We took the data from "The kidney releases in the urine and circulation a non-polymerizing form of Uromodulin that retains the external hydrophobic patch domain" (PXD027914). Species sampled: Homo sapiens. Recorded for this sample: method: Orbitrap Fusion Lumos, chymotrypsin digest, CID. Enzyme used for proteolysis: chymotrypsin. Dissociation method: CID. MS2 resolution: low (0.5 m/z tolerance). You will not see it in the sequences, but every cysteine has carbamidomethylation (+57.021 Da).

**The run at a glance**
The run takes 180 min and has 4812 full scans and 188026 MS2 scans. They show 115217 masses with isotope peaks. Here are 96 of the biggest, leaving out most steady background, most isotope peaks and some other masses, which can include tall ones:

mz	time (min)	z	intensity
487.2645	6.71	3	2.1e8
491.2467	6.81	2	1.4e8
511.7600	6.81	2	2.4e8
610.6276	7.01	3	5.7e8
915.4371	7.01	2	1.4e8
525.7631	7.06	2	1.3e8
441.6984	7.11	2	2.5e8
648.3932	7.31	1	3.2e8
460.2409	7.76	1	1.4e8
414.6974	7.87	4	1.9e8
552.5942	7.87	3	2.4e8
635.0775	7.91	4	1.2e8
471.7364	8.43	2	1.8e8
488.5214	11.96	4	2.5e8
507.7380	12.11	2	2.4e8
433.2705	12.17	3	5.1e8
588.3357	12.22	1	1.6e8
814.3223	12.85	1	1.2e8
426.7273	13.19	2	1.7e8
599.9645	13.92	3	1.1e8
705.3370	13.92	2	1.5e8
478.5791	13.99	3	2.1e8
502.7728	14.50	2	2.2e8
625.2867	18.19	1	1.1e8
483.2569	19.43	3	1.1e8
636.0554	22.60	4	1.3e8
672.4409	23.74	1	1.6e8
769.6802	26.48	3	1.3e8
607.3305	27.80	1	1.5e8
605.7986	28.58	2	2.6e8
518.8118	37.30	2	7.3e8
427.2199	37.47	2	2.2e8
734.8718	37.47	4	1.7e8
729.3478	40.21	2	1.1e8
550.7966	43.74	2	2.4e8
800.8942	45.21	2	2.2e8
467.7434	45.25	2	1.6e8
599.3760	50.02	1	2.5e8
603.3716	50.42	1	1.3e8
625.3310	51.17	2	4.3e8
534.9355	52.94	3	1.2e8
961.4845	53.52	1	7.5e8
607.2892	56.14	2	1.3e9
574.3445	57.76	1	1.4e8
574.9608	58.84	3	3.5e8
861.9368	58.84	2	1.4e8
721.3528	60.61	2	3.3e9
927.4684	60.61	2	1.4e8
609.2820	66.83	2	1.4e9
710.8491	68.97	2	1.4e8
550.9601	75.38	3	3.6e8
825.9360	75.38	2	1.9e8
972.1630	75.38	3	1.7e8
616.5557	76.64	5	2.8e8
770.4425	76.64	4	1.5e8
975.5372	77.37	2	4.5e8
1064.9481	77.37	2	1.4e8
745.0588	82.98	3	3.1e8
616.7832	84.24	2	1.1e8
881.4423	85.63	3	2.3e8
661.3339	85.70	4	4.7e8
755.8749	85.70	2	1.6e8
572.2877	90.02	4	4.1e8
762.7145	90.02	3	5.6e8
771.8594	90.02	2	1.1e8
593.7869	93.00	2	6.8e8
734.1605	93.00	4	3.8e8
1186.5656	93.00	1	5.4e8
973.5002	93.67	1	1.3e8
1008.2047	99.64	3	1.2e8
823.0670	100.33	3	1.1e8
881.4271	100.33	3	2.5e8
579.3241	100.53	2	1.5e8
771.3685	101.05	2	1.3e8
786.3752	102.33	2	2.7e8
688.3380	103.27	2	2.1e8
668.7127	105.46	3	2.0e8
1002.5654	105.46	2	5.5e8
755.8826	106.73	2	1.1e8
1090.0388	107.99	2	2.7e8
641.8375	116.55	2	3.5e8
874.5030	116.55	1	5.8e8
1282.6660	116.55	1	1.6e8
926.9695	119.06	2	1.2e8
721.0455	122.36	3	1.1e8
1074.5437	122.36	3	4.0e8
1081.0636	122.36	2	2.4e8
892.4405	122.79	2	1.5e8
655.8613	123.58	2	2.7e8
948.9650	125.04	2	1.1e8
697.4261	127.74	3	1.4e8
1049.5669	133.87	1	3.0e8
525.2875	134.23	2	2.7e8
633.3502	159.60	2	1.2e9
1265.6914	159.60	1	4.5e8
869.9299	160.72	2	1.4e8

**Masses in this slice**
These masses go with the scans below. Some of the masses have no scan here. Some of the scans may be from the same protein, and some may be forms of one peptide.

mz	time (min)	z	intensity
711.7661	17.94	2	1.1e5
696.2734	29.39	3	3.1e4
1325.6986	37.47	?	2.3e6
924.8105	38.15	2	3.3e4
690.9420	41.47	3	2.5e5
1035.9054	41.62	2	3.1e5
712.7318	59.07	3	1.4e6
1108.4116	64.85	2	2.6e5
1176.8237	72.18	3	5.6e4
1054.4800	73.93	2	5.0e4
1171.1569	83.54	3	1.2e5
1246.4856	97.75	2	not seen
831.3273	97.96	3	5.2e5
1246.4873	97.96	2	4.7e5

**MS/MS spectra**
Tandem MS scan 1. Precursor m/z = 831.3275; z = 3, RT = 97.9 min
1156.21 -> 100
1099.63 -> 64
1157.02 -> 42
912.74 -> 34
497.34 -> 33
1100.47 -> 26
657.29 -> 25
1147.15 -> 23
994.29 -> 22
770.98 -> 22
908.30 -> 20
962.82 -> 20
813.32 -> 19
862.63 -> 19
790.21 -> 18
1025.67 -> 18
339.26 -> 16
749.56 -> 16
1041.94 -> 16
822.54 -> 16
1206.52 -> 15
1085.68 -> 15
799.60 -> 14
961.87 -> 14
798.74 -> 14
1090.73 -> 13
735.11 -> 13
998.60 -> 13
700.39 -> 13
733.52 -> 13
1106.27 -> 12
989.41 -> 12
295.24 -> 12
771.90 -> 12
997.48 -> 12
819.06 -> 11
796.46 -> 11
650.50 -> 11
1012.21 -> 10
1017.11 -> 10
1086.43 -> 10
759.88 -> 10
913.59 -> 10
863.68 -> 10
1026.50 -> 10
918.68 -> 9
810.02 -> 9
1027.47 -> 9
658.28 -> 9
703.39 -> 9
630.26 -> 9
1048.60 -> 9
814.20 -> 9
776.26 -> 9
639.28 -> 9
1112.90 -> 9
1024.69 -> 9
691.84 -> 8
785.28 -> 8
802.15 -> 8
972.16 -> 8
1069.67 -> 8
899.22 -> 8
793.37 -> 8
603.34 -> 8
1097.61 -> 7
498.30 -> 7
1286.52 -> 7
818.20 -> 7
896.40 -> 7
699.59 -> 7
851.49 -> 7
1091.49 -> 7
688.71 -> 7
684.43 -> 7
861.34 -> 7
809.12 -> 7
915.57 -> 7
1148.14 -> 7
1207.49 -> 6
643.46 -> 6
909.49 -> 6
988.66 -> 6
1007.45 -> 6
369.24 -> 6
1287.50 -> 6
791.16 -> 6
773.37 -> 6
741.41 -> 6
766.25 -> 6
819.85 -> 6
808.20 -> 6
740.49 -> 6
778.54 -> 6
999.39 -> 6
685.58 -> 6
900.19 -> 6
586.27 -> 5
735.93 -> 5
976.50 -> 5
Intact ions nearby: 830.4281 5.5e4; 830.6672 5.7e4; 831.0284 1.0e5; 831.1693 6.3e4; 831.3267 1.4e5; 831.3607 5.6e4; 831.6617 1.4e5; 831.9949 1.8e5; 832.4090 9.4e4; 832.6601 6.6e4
Labelled peaks:
* 295.24 = y2
* 586.27 = y5
* 861.34 = y7
* 989.41 = y8
* 1206.52 = y10
* 369.24 = b4
* 497.34 = b5
* 657.29 = b6
* 1286.52 = b12
* 896.40 = b16 2+
* 997.48 = b18 2+
* 1099.63 = b20 2+
* 1156.21 = b21 2+
* 639.28 = b6-H2O
* 851.49 = b8-H2O
* 1017.11 = b19-H2O 2+
* 1147.15 = b21-H2O 2+
* 498.30 = b5 13C
* 658.28 = b6 13C
* 1207.49 = y10 13C
* 1287.50 = b12 13C
Proposed peptide: SAPLQCPDGCAEGCQCDSGFLY (90%)
From: IgGFc-binding protein (FCGBP, Q9Y6R7)

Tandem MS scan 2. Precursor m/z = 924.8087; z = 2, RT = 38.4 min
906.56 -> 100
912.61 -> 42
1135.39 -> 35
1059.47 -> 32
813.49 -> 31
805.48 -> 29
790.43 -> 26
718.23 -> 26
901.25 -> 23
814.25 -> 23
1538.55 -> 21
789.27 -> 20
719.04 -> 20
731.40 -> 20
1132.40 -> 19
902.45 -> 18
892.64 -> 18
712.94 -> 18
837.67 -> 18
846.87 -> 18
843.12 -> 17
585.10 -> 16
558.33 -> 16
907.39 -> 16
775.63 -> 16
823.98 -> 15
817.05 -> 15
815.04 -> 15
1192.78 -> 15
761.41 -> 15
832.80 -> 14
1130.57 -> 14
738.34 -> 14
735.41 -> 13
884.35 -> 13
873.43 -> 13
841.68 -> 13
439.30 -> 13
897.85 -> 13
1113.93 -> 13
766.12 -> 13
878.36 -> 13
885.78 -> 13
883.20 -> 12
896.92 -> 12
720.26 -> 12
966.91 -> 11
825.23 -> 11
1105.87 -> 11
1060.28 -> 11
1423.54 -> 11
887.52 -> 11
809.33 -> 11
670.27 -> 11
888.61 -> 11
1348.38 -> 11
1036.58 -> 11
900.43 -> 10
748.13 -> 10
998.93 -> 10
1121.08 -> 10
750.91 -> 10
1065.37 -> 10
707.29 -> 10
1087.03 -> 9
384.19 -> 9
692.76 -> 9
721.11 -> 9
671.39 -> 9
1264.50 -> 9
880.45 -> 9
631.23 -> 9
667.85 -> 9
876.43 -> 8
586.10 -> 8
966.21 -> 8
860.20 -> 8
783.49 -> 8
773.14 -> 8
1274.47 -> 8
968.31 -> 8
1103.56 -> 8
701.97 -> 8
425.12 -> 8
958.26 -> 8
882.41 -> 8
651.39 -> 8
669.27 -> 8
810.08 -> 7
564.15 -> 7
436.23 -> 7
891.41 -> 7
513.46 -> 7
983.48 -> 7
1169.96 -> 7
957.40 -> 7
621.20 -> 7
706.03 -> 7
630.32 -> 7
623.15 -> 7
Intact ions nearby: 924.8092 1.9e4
Labelled peaks:
* 425.12 = y4
* 585.10 = y5
* 873.43 = y7
* 1059.47 = y9
* 1130.57 = y10
* 558.33 = b5
* 718.23 = b6
* 789.27 = b7
* 1135.39 = b10
* 1423.54 = b12
* 1538.55 = b13
* 901.25 = b8-NH3
* 957.40 = b9-H2O
* 958.26 = b9-NH3
* 586.10 = y5 13C
* 1060.28 = y9 13C
Proposed peptide: QCPDGCAEGCQCDSGF isolated at M+1 (99%)
From: IgGFc-binding protein (FCGBP, Q9Y6R7)

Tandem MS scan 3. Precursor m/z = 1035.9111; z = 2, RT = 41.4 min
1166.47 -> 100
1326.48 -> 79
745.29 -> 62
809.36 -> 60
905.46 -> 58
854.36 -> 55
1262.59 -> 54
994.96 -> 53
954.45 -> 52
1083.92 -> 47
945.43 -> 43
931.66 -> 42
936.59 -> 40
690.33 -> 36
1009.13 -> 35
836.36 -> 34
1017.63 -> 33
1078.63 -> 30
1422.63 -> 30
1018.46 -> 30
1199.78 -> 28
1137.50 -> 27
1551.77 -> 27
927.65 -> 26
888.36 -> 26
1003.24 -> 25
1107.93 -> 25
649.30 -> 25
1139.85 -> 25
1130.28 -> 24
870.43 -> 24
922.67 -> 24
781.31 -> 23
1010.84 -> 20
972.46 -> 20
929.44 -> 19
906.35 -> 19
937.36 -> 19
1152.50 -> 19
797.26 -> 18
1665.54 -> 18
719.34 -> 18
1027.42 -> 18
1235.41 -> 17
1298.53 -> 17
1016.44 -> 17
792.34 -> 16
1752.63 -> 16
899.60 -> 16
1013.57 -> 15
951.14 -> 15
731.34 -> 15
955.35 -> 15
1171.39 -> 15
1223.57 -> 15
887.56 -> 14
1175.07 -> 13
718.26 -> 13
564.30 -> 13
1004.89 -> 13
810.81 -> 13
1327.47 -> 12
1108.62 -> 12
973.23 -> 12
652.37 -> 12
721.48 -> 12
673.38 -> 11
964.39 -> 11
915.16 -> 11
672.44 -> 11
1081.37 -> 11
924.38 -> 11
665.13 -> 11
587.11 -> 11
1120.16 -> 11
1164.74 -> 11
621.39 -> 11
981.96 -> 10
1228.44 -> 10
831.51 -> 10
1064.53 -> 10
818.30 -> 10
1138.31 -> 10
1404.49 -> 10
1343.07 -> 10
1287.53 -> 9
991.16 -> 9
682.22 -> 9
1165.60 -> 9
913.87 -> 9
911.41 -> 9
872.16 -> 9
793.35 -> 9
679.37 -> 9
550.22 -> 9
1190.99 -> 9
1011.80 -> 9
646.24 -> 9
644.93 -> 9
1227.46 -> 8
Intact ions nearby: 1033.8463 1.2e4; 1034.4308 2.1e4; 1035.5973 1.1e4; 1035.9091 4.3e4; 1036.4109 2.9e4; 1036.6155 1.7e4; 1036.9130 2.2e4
Labelled peaks:
* 745.29 = y6
* 905.46 = y7
* 1262.59 = y10
* 1422.63 = y11
* 649.30 = b5
* 809.36 = b6
* 1166.47 = b9
* 1326.48 = b10
* 945.43 = b15 2+
* 1016.44 = y8-H2O
* 792.34 = b6-NH3
* 621.39 = a5
* 781.31 = a6
* 888.36 = y7-NH3 or b7-H2O
* 793.35 = b6-NH3 13C
* 1327.47 = b10 13C
Proposed peptide: RN(deam)ETFCPMECPQNSHY (90%)
From: IgGFc-binding protein (FCGBP, Q9Y6R7)

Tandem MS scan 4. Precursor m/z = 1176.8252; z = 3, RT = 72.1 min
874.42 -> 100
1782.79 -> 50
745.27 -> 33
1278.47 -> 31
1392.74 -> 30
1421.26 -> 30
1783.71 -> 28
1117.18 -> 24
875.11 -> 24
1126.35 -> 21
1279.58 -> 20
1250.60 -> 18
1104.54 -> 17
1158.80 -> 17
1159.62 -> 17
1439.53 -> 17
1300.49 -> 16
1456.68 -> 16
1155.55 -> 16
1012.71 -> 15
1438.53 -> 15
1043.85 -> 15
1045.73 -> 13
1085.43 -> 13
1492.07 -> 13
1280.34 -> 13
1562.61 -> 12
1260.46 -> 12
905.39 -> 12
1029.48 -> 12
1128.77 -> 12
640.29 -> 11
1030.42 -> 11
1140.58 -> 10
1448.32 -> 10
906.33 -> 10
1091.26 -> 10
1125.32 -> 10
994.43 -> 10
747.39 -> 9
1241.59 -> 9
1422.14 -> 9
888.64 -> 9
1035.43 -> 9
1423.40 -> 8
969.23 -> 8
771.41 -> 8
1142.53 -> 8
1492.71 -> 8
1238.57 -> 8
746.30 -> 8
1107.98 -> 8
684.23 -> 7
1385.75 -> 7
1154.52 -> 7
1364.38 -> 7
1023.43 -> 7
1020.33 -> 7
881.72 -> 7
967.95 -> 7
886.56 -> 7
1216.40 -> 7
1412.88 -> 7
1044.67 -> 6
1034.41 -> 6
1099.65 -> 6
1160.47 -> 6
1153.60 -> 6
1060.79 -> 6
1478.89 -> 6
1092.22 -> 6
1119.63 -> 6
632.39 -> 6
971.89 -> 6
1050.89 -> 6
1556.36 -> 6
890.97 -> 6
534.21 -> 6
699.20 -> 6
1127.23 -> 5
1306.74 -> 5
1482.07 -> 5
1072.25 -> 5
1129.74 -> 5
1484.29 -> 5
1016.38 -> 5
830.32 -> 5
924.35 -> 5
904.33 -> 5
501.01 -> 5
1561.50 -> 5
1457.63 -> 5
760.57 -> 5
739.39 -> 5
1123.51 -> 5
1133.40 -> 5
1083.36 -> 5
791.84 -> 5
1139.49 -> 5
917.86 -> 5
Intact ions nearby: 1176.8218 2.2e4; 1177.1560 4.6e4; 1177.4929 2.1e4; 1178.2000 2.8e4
Labelled peaks:
* 1035.43 = y8
* 640.29 = y10 2+
* 1439.53 = y11
* 1250.60 = y19 2+
* 1300.49 = y20 2+
* 1364.38 = y21 2+
* 1392.74 = y22 2+
* 1421.26 = y23 2+
* 1456.68 = y24 2+
* 1492.07 = y25 2+
* 1556.36 = y26 2+
* 1091.26 = y27 3+
* 745.27 = b8
* 1029.48 = b11
* 1045.73 = b19 2+
* 1562.61 = b27 2+
* 1241.59 = y19-H2O 2+
* 1140.58 = b12-H2O
Proposed peptide: VSACQAAGGQVEPWRN(deam)ETFCPM(ox)ECPQN(deam)SHY (50%); VSACQAAGGQVEPWRN(deam)ETFCPM(ox)ECPQ(deam)NSHY (25%)
From: IgGFc-binding protein (FCGBP, Q9Y6R7), if the peptide is right

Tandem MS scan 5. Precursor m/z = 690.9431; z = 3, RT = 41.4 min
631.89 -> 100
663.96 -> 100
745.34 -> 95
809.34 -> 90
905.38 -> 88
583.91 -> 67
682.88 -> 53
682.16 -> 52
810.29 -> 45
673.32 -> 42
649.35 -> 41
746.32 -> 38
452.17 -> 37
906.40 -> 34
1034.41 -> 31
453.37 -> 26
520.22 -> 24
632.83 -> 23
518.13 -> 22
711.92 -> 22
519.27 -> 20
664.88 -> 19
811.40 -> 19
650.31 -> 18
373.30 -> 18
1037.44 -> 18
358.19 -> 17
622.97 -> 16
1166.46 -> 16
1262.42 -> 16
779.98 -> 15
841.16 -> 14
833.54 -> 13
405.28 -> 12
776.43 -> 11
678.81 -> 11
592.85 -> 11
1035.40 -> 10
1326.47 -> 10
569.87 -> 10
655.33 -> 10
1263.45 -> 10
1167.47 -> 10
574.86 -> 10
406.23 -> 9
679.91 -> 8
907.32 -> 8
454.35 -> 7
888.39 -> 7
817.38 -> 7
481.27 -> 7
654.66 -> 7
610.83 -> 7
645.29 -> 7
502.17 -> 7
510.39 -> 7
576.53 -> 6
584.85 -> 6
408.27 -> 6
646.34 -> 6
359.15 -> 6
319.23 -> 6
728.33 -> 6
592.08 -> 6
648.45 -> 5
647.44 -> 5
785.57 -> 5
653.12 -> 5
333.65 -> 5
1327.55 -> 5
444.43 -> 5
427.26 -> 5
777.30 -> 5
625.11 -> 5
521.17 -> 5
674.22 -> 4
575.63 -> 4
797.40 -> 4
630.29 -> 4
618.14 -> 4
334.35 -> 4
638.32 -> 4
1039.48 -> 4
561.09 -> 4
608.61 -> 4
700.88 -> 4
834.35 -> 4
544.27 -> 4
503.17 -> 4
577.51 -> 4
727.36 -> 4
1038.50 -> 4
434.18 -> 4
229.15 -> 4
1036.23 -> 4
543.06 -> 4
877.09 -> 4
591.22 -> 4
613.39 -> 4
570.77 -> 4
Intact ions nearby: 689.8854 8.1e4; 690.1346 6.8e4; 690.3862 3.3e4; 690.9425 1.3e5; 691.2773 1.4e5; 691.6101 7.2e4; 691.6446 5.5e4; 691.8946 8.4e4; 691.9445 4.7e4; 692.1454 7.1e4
The same neutral mass as scan 3, at another charge and at about the same time. The peaks in common include that scan's b5, b6, b9, b10, y6, y7 and y10.
Labelled peaks:
* 319.23 = y2
* 406.23 = y3
* 520.22 = y4
* 745.34 = y6
* 905.38 = y7
* 1034.41 = y8
* 518.13 = y8 2+
* 1262.42 = y10
* 631.89 = y10 2+
* 711.92 = y11 2+
* 649.35 = b5
* 809.34 = b6
* 405.28 = b6 2+
* 1037.44 = b8
* 1166.46 = b9
* 583.91 = b9 2+
* 1326.47 = b10
* 663.96 = b10 2+
* 833.54 = b13 2+
* 630.29 = y5-H2O
* 727.36 = y6-H2O
* 728.33 = y6-NH3
* 622.97 = y10-H2O 2+
* 373.30 = y6 2+ or a3
* 574.86 = b9-H2O 2+ or y9-NH3 2+
* 776.43 = b12 2+ or y12-H2O 2+
* 521.17 = y4 13C
* 650.31 = b5 13C
* 746.32 = y6 13C
* 810.29 = b6 13C
* 1035.40 = y8 13C
* 1038.50 = b8 13C
* 1167.47 = b9 13C
* 1263.45 = y10 13C
* 1327.55 = b10 13C
Proposed peptide: RN(deam)ETFCPMECPQNSHY (95%)
From: IgGFc-binding protein (FCGBP, Q9Y6R7)

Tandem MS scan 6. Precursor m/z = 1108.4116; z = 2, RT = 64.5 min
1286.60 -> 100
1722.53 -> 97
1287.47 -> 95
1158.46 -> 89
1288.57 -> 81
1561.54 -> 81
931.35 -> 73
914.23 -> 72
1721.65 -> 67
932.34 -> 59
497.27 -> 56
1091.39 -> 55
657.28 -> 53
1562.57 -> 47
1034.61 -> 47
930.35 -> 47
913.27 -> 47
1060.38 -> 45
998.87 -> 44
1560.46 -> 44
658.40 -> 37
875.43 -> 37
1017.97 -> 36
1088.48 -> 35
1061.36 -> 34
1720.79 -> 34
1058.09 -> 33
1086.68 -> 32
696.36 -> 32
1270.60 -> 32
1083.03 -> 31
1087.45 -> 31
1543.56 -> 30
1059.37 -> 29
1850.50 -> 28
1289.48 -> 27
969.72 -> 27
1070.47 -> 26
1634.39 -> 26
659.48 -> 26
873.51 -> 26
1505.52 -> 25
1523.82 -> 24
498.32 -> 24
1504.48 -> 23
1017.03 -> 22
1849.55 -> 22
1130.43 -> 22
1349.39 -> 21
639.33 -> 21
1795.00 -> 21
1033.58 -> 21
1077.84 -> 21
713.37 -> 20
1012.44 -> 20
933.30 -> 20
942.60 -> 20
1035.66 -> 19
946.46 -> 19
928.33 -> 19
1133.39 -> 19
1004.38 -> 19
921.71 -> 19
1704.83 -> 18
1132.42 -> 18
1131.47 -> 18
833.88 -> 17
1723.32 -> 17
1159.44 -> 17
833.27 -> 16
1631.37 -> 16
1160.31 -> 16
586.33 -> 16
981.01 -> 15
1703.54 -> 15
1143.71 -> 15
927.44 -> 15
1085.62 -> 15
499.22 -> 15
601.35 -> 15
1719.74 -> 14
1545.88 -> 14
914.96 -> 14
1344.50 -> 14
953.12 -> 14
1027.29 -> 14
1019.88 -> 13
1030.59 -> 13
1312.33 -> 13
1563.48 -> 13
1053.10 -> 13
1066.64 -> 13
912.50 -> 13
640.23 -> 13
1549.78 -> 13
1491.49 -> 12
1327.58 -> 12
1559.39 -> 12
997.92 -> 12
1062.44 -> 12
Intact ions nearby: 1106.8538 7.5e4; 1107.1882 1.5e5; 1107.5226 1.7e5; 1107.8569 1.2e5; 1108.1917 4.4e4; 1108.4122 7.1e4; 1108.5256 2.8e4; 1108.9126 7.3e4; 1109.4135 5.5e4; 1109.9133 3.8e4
Relative to scan 1, this peptide measures about 276.15 Da lighter. Shared peaks include scan 1's b5, b6 and b12. Moved by the same mass: scan 1's y8 to 713.37 (y6 here), y10 to 930.35 (y8 here).
Labelled peaks:
* 713.37 = y6
* 873.51 = y7
* 930.35 = y8
* 1059.37 = y9
* 1130.43 = y10
* 1559.39 = y14
* 1719.74 = y15
* 497.27 = b5
* 657.28 = b6
* 1286.60 = b12
* 639.33 = b6-H2O
* 498.32 = b5 13C
* 1131.47 = y10 13C
* 1287.47 = b12 13C
Proposed peptide: SAPLQCPDGCAEGCQCDSGF (90%)
From: IgGFc-binding protein (FCGBP, Q9Y6R7)

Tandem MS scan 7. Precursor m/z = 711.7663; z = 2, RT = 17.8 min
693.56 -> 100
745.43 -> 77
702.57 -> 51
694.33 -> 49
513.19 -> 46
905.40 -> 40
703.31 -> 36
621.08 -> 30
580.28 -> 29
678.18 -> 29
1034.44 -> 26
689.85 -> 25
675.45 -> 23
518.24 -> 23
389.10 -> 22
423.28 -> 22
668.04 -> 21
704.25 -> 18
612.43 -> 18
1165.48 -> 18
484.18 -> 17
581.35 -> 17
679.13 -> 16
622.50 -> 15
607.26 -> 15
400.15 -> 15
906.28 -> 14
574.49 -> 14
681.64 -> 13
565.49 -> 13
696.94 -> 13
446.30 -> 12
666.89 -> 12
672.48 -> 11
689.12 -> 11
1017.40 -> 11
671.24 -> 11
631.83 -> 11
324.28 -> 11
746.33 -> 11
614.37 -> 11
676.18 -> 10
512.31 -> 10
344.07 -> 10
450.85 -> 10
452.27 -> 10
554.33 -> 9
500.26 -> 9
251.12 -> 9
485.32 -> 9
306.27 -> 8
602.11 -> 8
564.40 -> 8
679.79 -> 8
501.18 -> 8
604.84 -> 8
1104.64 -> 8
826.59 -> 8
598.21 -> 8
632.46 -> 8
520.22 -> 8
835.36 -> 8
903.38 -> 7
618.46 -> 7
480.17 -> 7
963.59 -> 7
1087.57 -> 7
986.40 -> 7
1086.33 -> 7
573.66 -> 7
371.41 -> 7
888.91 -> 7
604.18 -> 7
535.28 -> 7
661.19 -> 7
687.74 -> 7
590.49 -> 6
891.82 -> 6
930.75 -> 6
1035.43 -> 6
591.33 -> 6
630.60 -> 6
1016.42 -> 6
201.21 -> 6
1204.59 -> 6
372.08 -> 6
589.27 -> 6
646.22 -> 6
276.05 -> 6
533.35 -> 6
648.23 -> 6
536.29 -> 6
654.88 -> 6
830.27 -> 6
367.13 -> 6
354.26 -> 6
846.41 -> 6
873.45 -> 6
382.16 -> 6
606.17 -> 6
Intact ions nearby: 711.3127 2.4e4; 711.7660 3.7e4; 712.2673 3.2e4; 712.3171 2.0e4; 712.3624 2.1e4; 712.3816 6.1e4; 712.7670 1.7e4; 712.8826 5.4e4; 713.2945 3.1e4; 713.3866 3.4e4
Against scan 5, the neutral mass is about 648.29 Da lighter. The peaks in common include scan 5's y4, y6, y7, y8 and y10 2+. Moved by the same mass: scan 5's b8 to 389.10 (b3 here), b9 to 518.24 (b4 here), b10 to 678.18 (b5 here).
Labelled peaks:
* 520.22 = y4
* 648.23 = y5
* 745.43 = y6
* 905.40 = y7
* 1034.44 = y8
* 1165.48 = y9
* 631.83 = y10 2+
* 389.10 = b3
* 518.24 = b4
* 678.18 = b5
* 903.38 = b7
* 1017.40 = b8
* 1016.42 = y8-H2O
* 500.26 = b4-H2O
* 1086.33 = b9-H2O
* 702.57 = prec-H2O 2+
* 679.13 = b5 13C
* 746.33 = y6 13C
* 906.28 = y7 13C
* 1035.43 = y8 13C
Proposed peptide: CPMECPQNSHY (99%)
From: IgGFc-binding protein (FCGBP, Q9Y6R7)

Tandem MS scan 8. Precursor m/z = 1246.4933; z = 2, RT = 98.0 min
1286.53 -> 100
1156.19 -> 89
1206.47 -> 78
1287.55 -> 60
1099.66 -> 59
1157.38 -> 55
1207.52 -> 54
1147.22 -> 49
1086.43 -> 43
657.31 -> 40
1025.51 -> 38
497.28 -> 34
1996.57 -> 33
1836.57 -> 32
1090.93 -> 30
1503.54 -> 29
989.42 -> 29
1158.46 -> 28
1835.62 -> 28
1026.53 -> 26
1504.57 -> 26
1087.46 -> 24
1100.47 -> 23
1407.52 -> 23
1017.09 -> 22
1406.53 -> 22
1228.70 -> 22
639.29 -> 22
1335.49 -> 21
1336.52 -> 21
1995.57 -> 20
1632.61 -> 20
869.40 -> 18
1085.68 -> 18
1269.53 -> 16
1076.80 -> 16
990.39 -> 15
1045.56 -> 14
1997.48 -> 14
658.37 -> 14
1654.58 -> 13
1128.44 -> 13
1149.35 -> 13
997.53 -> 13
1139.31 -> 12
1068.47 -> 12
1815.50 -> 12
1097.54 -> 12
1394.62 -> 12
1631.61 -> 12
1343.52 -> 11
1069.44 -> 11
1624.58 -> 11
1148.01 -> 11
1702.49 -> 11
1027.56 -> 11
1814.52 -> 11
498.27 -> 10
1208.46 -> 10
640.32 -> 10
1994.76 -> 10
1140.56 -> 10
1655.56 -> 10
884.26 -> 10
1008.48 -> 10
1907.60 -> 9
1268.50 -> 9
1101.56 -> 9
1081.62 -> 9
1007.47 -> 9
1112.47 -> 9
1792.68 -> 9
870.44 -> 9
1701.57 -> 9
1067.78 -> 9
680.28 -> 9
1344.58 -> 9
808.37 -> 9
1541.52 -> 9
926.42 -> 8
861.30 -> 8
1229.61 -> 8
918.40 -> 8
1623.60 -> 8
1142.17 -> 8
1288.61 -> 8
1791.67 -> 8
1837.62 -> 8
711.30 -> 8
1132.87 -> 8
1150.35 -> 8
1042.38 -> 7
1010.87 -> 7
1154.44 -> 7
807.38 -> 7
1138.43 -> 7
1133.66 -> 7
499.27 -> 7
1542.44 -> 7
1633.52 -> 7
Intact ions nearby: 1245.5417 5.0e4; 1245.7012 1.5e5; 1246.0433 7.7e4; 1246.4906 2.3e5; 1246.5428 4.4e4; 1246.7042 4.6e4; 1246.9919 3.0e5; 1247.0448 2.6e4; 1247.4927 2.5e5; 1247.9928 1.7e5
The same neutral mass as scan 1, at another charge and at about the same time. The peaks in common include scan 1's b5, b6, b12, y7, y8 and y10.
Labelled peaks:
* 499.27 = y4
* 861.30 = y7
* 989.42 = y8
* 1149.35 = y9
* 1206.47 = y10
* 1335.49 = y11
* 1406.53 = y12
* 1623.60 = y14
* 1835.62 = y16
* 1995.57 = y17
* 497.28 = b5
* 657.31 = b6
* 869.40 = b8
* 926.42 = b9
* 1086.43 = b10
* 1286.53 = b12
* 1343.52 = b13
* 1503.54 = b14
* 1631.61 = b15
* 1791.67 = b16
* 639.29 = b6-H2O
* 1068.47 = b10-H2O
* 1268.50 = b12-H2O
* 1269.53 = b12-NH3
* 498.27 = b5 13C
* 658.37 = b6 13C
* 870.44 = b8 13C
* 990.39 = y8 13C
* 1087.46 = b10 13C
* 1150.35 = y9 13C
* 1207.52 = y10 13C
* 1287.55 = b12 13C
* 1336.52 = y11 13C
* 1344.58 = b13 13C
* 1407.52 = y12 13C
* 1504.57 = b14 13C
* 1792.68 = b16 13C
* 1836.57 = y16 13C
Proposed peptide: SAPLQCPDGCAEGCQCDSGFLY (90%)
From: IgGFc-binding protein (FCGBP, Q9Y6R7)

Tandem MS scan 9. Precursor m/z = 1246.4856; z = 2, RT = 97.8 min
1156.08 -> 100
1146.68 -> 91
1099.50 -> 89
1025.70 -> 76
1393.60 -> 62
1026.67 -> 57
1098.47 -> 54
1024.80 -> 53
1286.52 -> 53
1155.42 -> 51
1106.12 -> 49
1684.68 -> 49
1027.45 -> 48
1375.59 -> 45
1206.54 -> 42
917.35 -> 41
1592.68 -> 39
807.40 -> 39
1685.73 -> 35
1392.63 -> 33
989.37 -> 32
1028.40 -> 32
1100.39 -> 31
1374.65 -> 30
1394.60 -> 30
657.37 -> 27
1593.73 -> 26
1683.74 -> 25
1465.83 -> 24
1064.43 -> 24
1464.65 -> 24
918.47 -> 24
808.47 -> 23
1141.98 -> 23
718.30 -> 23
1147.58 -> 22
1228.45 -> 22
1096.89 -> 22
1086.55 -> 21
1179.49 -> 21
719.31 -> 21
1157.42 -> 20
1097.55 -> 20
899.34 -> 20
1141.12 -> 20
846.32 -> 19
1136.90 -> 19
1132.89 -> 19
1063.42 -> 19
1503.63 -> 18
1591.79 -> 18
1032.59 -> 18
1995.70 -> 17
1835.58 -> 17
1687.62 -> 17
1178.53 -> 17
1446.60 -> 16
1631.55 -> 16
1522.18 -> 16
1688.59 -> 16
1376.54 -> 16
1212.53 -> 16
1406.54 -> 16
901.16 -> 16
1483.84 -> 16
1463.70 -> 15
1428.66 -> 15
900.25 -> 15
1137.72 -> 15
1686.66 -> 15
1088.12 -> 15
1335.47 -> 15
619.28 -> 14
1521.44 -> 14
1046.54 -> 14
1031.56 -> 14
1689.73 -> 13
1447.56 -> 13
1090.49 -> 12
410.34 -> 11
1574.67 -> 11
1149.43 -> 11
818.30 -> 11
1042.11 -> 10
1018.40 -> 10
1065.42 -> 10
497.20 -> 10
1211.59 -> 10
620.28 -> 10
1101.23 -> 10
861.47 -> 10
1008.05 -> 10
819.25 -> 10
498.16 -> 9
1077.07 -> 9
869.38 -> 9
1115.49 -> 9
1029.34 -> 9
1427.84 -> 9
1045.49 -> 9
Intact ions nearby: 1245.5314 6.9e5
Same neutral mass as scan 1, in a different charge state and at about the same time. Recurring here: that scan's b5, b6, b12, y7, y8 and y10.
Labelled peaks:
* 861.47 = y7
* 989.37 = y8
* 1149.43 = y9
* 1206.54 = y10
* 1335.47 = y11
* 1406.54 = y12
* 1835.58 = y16
* 1995.70 = y17
* 497.20 = b5
* 657.37 = b6
* 869.38 = b8
* 1086.55 = b10
* 1157.42 = b11
* 1286.52 = b12
* 1503.63 = b14
* 1631.55 = b15
Proposed peptide: SAPLQCPDGCAEGCQCDSGFLY (85%)
From: IgGFc-binding protein (FCGBP, Q9Y6R7)

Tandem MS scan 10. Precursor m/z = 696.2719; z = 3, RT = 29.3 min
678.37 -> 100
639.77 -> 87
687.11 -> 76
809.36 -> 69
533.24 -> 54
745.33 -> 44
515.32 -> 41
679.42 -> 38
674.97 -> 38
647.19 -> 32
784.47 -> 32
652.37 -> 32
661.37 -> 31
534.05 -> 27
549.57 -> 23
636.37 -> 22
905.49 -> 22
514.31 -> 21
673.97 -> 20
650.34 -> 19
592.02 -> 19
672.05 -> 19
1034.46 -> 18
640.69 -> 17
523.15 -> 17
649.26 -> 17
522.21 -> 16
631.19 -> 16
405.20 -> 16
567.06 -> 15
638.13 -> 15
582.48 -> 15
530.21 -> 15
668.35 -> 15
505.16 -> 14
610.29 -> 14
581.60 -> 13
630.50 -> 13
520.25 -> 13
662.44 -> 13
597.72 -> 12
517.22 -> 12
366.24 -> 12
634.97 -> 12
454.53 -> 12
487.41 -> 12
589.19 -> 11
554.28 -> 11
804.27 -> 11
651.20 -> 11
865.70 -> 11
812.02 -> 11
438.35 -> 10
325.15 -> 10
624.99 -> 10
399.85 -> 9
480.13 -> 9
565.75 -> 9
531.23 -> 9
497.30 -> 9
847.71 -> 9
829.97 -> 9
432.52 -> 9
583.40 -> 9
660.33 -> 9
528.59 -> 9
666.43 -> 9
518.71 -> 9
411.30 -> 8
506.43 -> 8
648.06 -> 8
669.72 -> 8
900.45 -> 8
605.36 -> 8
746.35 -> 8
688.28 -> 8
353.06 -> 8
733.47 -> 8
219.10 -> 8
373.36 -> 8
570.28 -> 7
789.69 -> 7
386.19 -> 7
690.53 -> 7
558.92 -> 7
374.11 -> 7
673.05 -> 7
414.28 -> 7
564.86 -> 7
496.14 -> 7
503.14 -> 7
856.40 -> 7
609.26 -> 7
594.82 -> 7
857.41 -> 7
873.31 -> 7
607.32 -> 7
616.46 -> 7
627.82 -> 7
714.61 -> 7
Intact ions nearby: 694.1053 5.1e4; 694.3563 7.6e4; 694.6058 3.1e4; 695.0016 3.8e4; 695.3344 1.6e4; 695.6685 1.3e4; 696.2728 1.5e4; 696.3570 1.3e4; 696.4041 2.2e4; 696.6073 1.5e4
Against scan 3, the neutral mass is about 15.99 Da heavier. The peaks in common include that scan's b5, b6, y6 and y7.
Labelled peaks:
* 520.25 = y4
* 745.33 = y6
* 905.49 = y7
* 1034.46 = y8
* 639.77 = y10 2+
* 649.26 = b5
* 809.36 = b6
* 405.20 = b6 2+
* 592.02 = b9 2+
* 672.05 = b10 2+
* 784.47 = b12 2+
* 503.14 = y4-NH3
* 690.53 = prec-H2O 3+
* 746.35 = y6 13C
Proposed peptide: RN(deam)ETFCPM(ox)ECPQNSHY (85%)
From: IgGFc-binding protein (FCGBP, Q9Y6R7)

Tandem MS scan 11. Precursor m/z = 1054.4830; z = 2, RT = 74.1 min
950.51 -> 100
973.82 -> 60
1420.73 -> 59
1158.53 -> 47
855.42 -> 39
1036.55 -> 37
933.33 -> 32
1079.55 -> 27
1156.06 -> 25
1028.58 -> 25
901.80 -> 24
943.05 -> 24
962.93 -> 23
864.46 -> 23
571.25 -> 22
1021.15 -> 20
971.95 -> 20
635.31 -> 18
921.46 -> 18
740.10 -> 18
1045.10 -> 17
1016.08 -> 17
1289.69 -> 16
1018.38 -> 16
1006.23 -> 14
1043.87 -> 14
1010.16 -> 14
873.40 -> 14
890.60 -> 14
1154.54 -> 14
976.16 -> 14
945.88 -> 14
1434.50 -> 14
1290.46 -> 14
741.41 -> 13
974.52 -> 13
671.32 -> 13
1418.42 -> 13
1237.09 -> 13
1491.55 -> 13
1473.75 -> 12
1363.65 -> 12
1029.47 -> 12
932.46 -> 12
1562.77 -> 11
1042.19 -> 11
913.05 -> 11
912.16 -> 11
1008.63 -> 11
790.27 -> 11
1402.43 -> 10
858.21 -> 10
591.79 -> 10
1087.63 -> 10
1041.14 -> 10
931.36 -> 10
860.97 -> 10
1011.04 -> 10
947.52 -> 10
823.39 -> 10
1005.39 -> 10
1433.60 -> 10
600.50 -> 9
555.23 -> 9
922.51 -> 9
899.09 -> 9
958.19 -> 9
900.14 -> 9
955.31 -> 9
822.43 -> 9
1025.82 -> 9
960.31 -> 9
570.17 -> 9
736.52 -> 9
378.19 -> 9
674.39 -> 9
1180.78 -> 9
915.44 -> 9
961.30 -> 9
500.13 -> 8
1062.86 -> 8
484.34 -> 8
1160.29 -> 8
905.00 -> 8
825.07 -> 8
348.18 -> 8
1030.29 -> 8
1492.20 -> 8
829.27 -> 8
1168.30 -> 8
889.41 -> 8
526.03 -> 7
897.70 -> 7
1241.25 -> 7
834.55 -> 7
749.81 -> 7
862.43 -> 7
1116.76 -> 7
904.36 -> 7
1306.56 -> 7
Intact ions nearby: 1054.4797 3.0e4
Labelled peaks:
* 950.51 = y7
* 1079.55 = y8
* 1306.56 = y10
* 1363.65 = y11
* 1420.73 = y12
* 1491.55 = y13
* 1562.77 = y14
* 1158.53 = b12
* 378.19 = y3-H2O
* 932.46 = y7-H2O
* 1289.69 = y10-NH3
* 1473.75 = y13-H2O
* 671.32 = b7-NH3
Proposed peptide: VSACQAAGGQVEPWRN(deam)ETF (95%)
From: IgGFc-binding protein (FCGBP, Q9Y6R7)

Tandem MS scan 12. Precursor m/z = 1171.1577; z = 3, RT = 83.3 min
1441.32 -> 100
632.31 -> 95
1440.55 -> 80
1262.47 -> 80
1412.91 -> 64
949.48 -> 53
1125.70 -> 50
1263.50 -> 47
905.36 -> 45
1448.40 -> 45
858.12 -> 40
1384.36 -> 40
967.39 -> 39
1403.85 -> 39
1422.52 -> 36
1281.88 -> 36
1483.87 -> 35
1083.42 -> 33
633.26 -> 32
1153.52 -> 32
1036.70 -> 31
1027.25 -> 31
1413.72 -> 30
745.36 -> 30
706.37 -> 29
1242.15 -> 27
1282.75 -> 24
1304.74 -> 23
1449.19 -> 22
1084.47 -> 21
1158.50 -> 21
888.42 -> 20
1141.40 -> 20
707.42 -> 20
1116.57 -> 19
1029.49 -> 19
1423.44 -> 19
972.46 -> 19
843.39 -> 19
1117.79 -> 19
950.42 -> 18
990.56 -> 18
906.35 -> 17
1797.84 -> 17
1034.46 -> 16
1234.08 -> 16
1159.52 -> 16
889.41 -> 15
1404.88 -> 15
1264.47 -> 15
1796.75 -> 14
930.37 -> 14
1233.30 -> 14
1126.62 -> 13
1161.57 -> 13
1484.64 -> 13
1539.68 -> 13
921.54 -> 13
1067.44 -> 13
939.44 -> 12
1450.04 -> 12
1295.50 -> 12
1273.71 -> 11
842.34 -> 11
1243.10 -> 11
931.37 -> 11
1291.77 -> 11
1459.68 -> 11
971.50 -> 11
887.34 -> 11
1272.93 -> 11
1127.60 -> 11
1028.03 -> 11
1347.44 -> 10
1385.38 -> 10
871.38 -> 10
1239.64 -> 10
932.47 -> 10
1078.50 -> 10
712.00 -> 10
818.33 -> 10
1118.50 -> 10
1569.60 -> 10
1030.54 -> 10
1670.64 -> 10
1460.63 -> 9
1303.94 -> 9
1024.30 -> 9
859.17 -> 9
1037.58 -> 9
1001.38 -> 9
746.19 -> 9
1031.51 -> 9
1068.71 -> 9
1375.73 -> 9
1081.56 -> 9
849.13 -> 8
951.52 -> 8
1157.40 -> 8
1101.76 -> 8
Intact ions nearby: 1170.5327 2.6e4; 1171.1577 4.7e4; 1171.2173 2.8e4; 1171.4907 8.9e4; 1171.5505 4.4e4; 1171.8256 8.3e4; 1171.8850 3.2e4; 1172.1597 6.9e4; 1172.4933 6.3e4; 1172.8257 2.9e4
Compared with scan 3, the neutral mass is about 1440.64 Da heavier. Recurring here: scan 3's y7, y10 and y11.
Labelled peaks:
* 905.36 = y7
* 1034.46 = y8
* 1262.47 = y10
* 1422.52 = y11
* 1569.60 = y12
* 1670.64 = y13
* 1242.15 = y19 2+
* 1291.77 = y20 2+
* 1412.91 = y23 2+
* 1448.40 = y24 2+
* 1483.87 = y25 2+
* 930.37 = b10
* 1029.49 = b11
* 1158.50 = b12
* 921.54 = b17 2+
* 1125.70 = b20 2+
* 1239.64 = b22 2+
* 887.34 = y7-H2O
* 745.36 = y6 or b8
* 1384.36 = y22 2+ or b24 2+
* 906.35 = y7 13C
* 1030.54 = b11 13C
* 1159.52 = b12 13C
* 1263.50 = y10 13C
* 1423.44 = y11 13C
Proposed peptide: VSACQAAGGQVEPWRN(deam)ETFCPMECPQNSHY (85%)
From: IgGFc-binding protein (FCGBP, Q9Y6R7)

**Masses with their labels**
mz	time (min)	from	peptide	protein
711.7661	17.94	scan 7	CPMECPQNSHY	FCGBP
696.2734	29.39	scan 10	RN(deam)ETFCPM(ox)ECPQNSHY	FCGBP
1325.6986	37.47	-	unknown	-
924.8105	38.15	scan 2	QCPDGCAEGCQCDSGF isolated at M+1	FCGBP
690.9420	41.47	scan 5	RN(deam)ETFCPMECPQNSHY	FCGBP
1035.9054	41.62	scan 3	RN(deam)ETFCPMECPQNSHY	FCGBP
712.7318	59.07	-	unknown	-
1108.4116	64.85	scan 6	SAPLQCPDGCAEGCQCDSGF	FCGBP
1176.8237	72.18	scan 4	VSACQAAGGQVEPWRN(deam)ETFCPM(ox)ECPQN(deam)SHY (uncertain)	FCGBP, if the peptide is right
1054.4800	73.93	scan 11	VSACQAAGGQVEPWRN(deam)ETF	FCGBP
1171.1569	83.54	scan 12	VSACQAAGGQVEPWRN(deam)ETFCPMECPQNSHY	FCGBP
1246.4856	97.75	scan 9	SAPLQCPDGCAEGCQCDSGFLY	FCGBP
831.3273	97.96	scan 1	SAPLQCPDGCAEGCQCDSGFLY	FCGBP
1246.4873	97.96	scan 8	SAPLQCPDGCAEGCQCDSGFLY	FCGBP

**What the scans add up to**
- Scans 1, 2, 3, 5, 6, 7, 8, 9, 10, 11 and 12: 7 peptides of IgGFc-binding protein (FCGBP, Q9Y6R7). These scans cover residues 2710-2739 and 2754-2775 of its 5405 residues. Scan 4 may belong here too.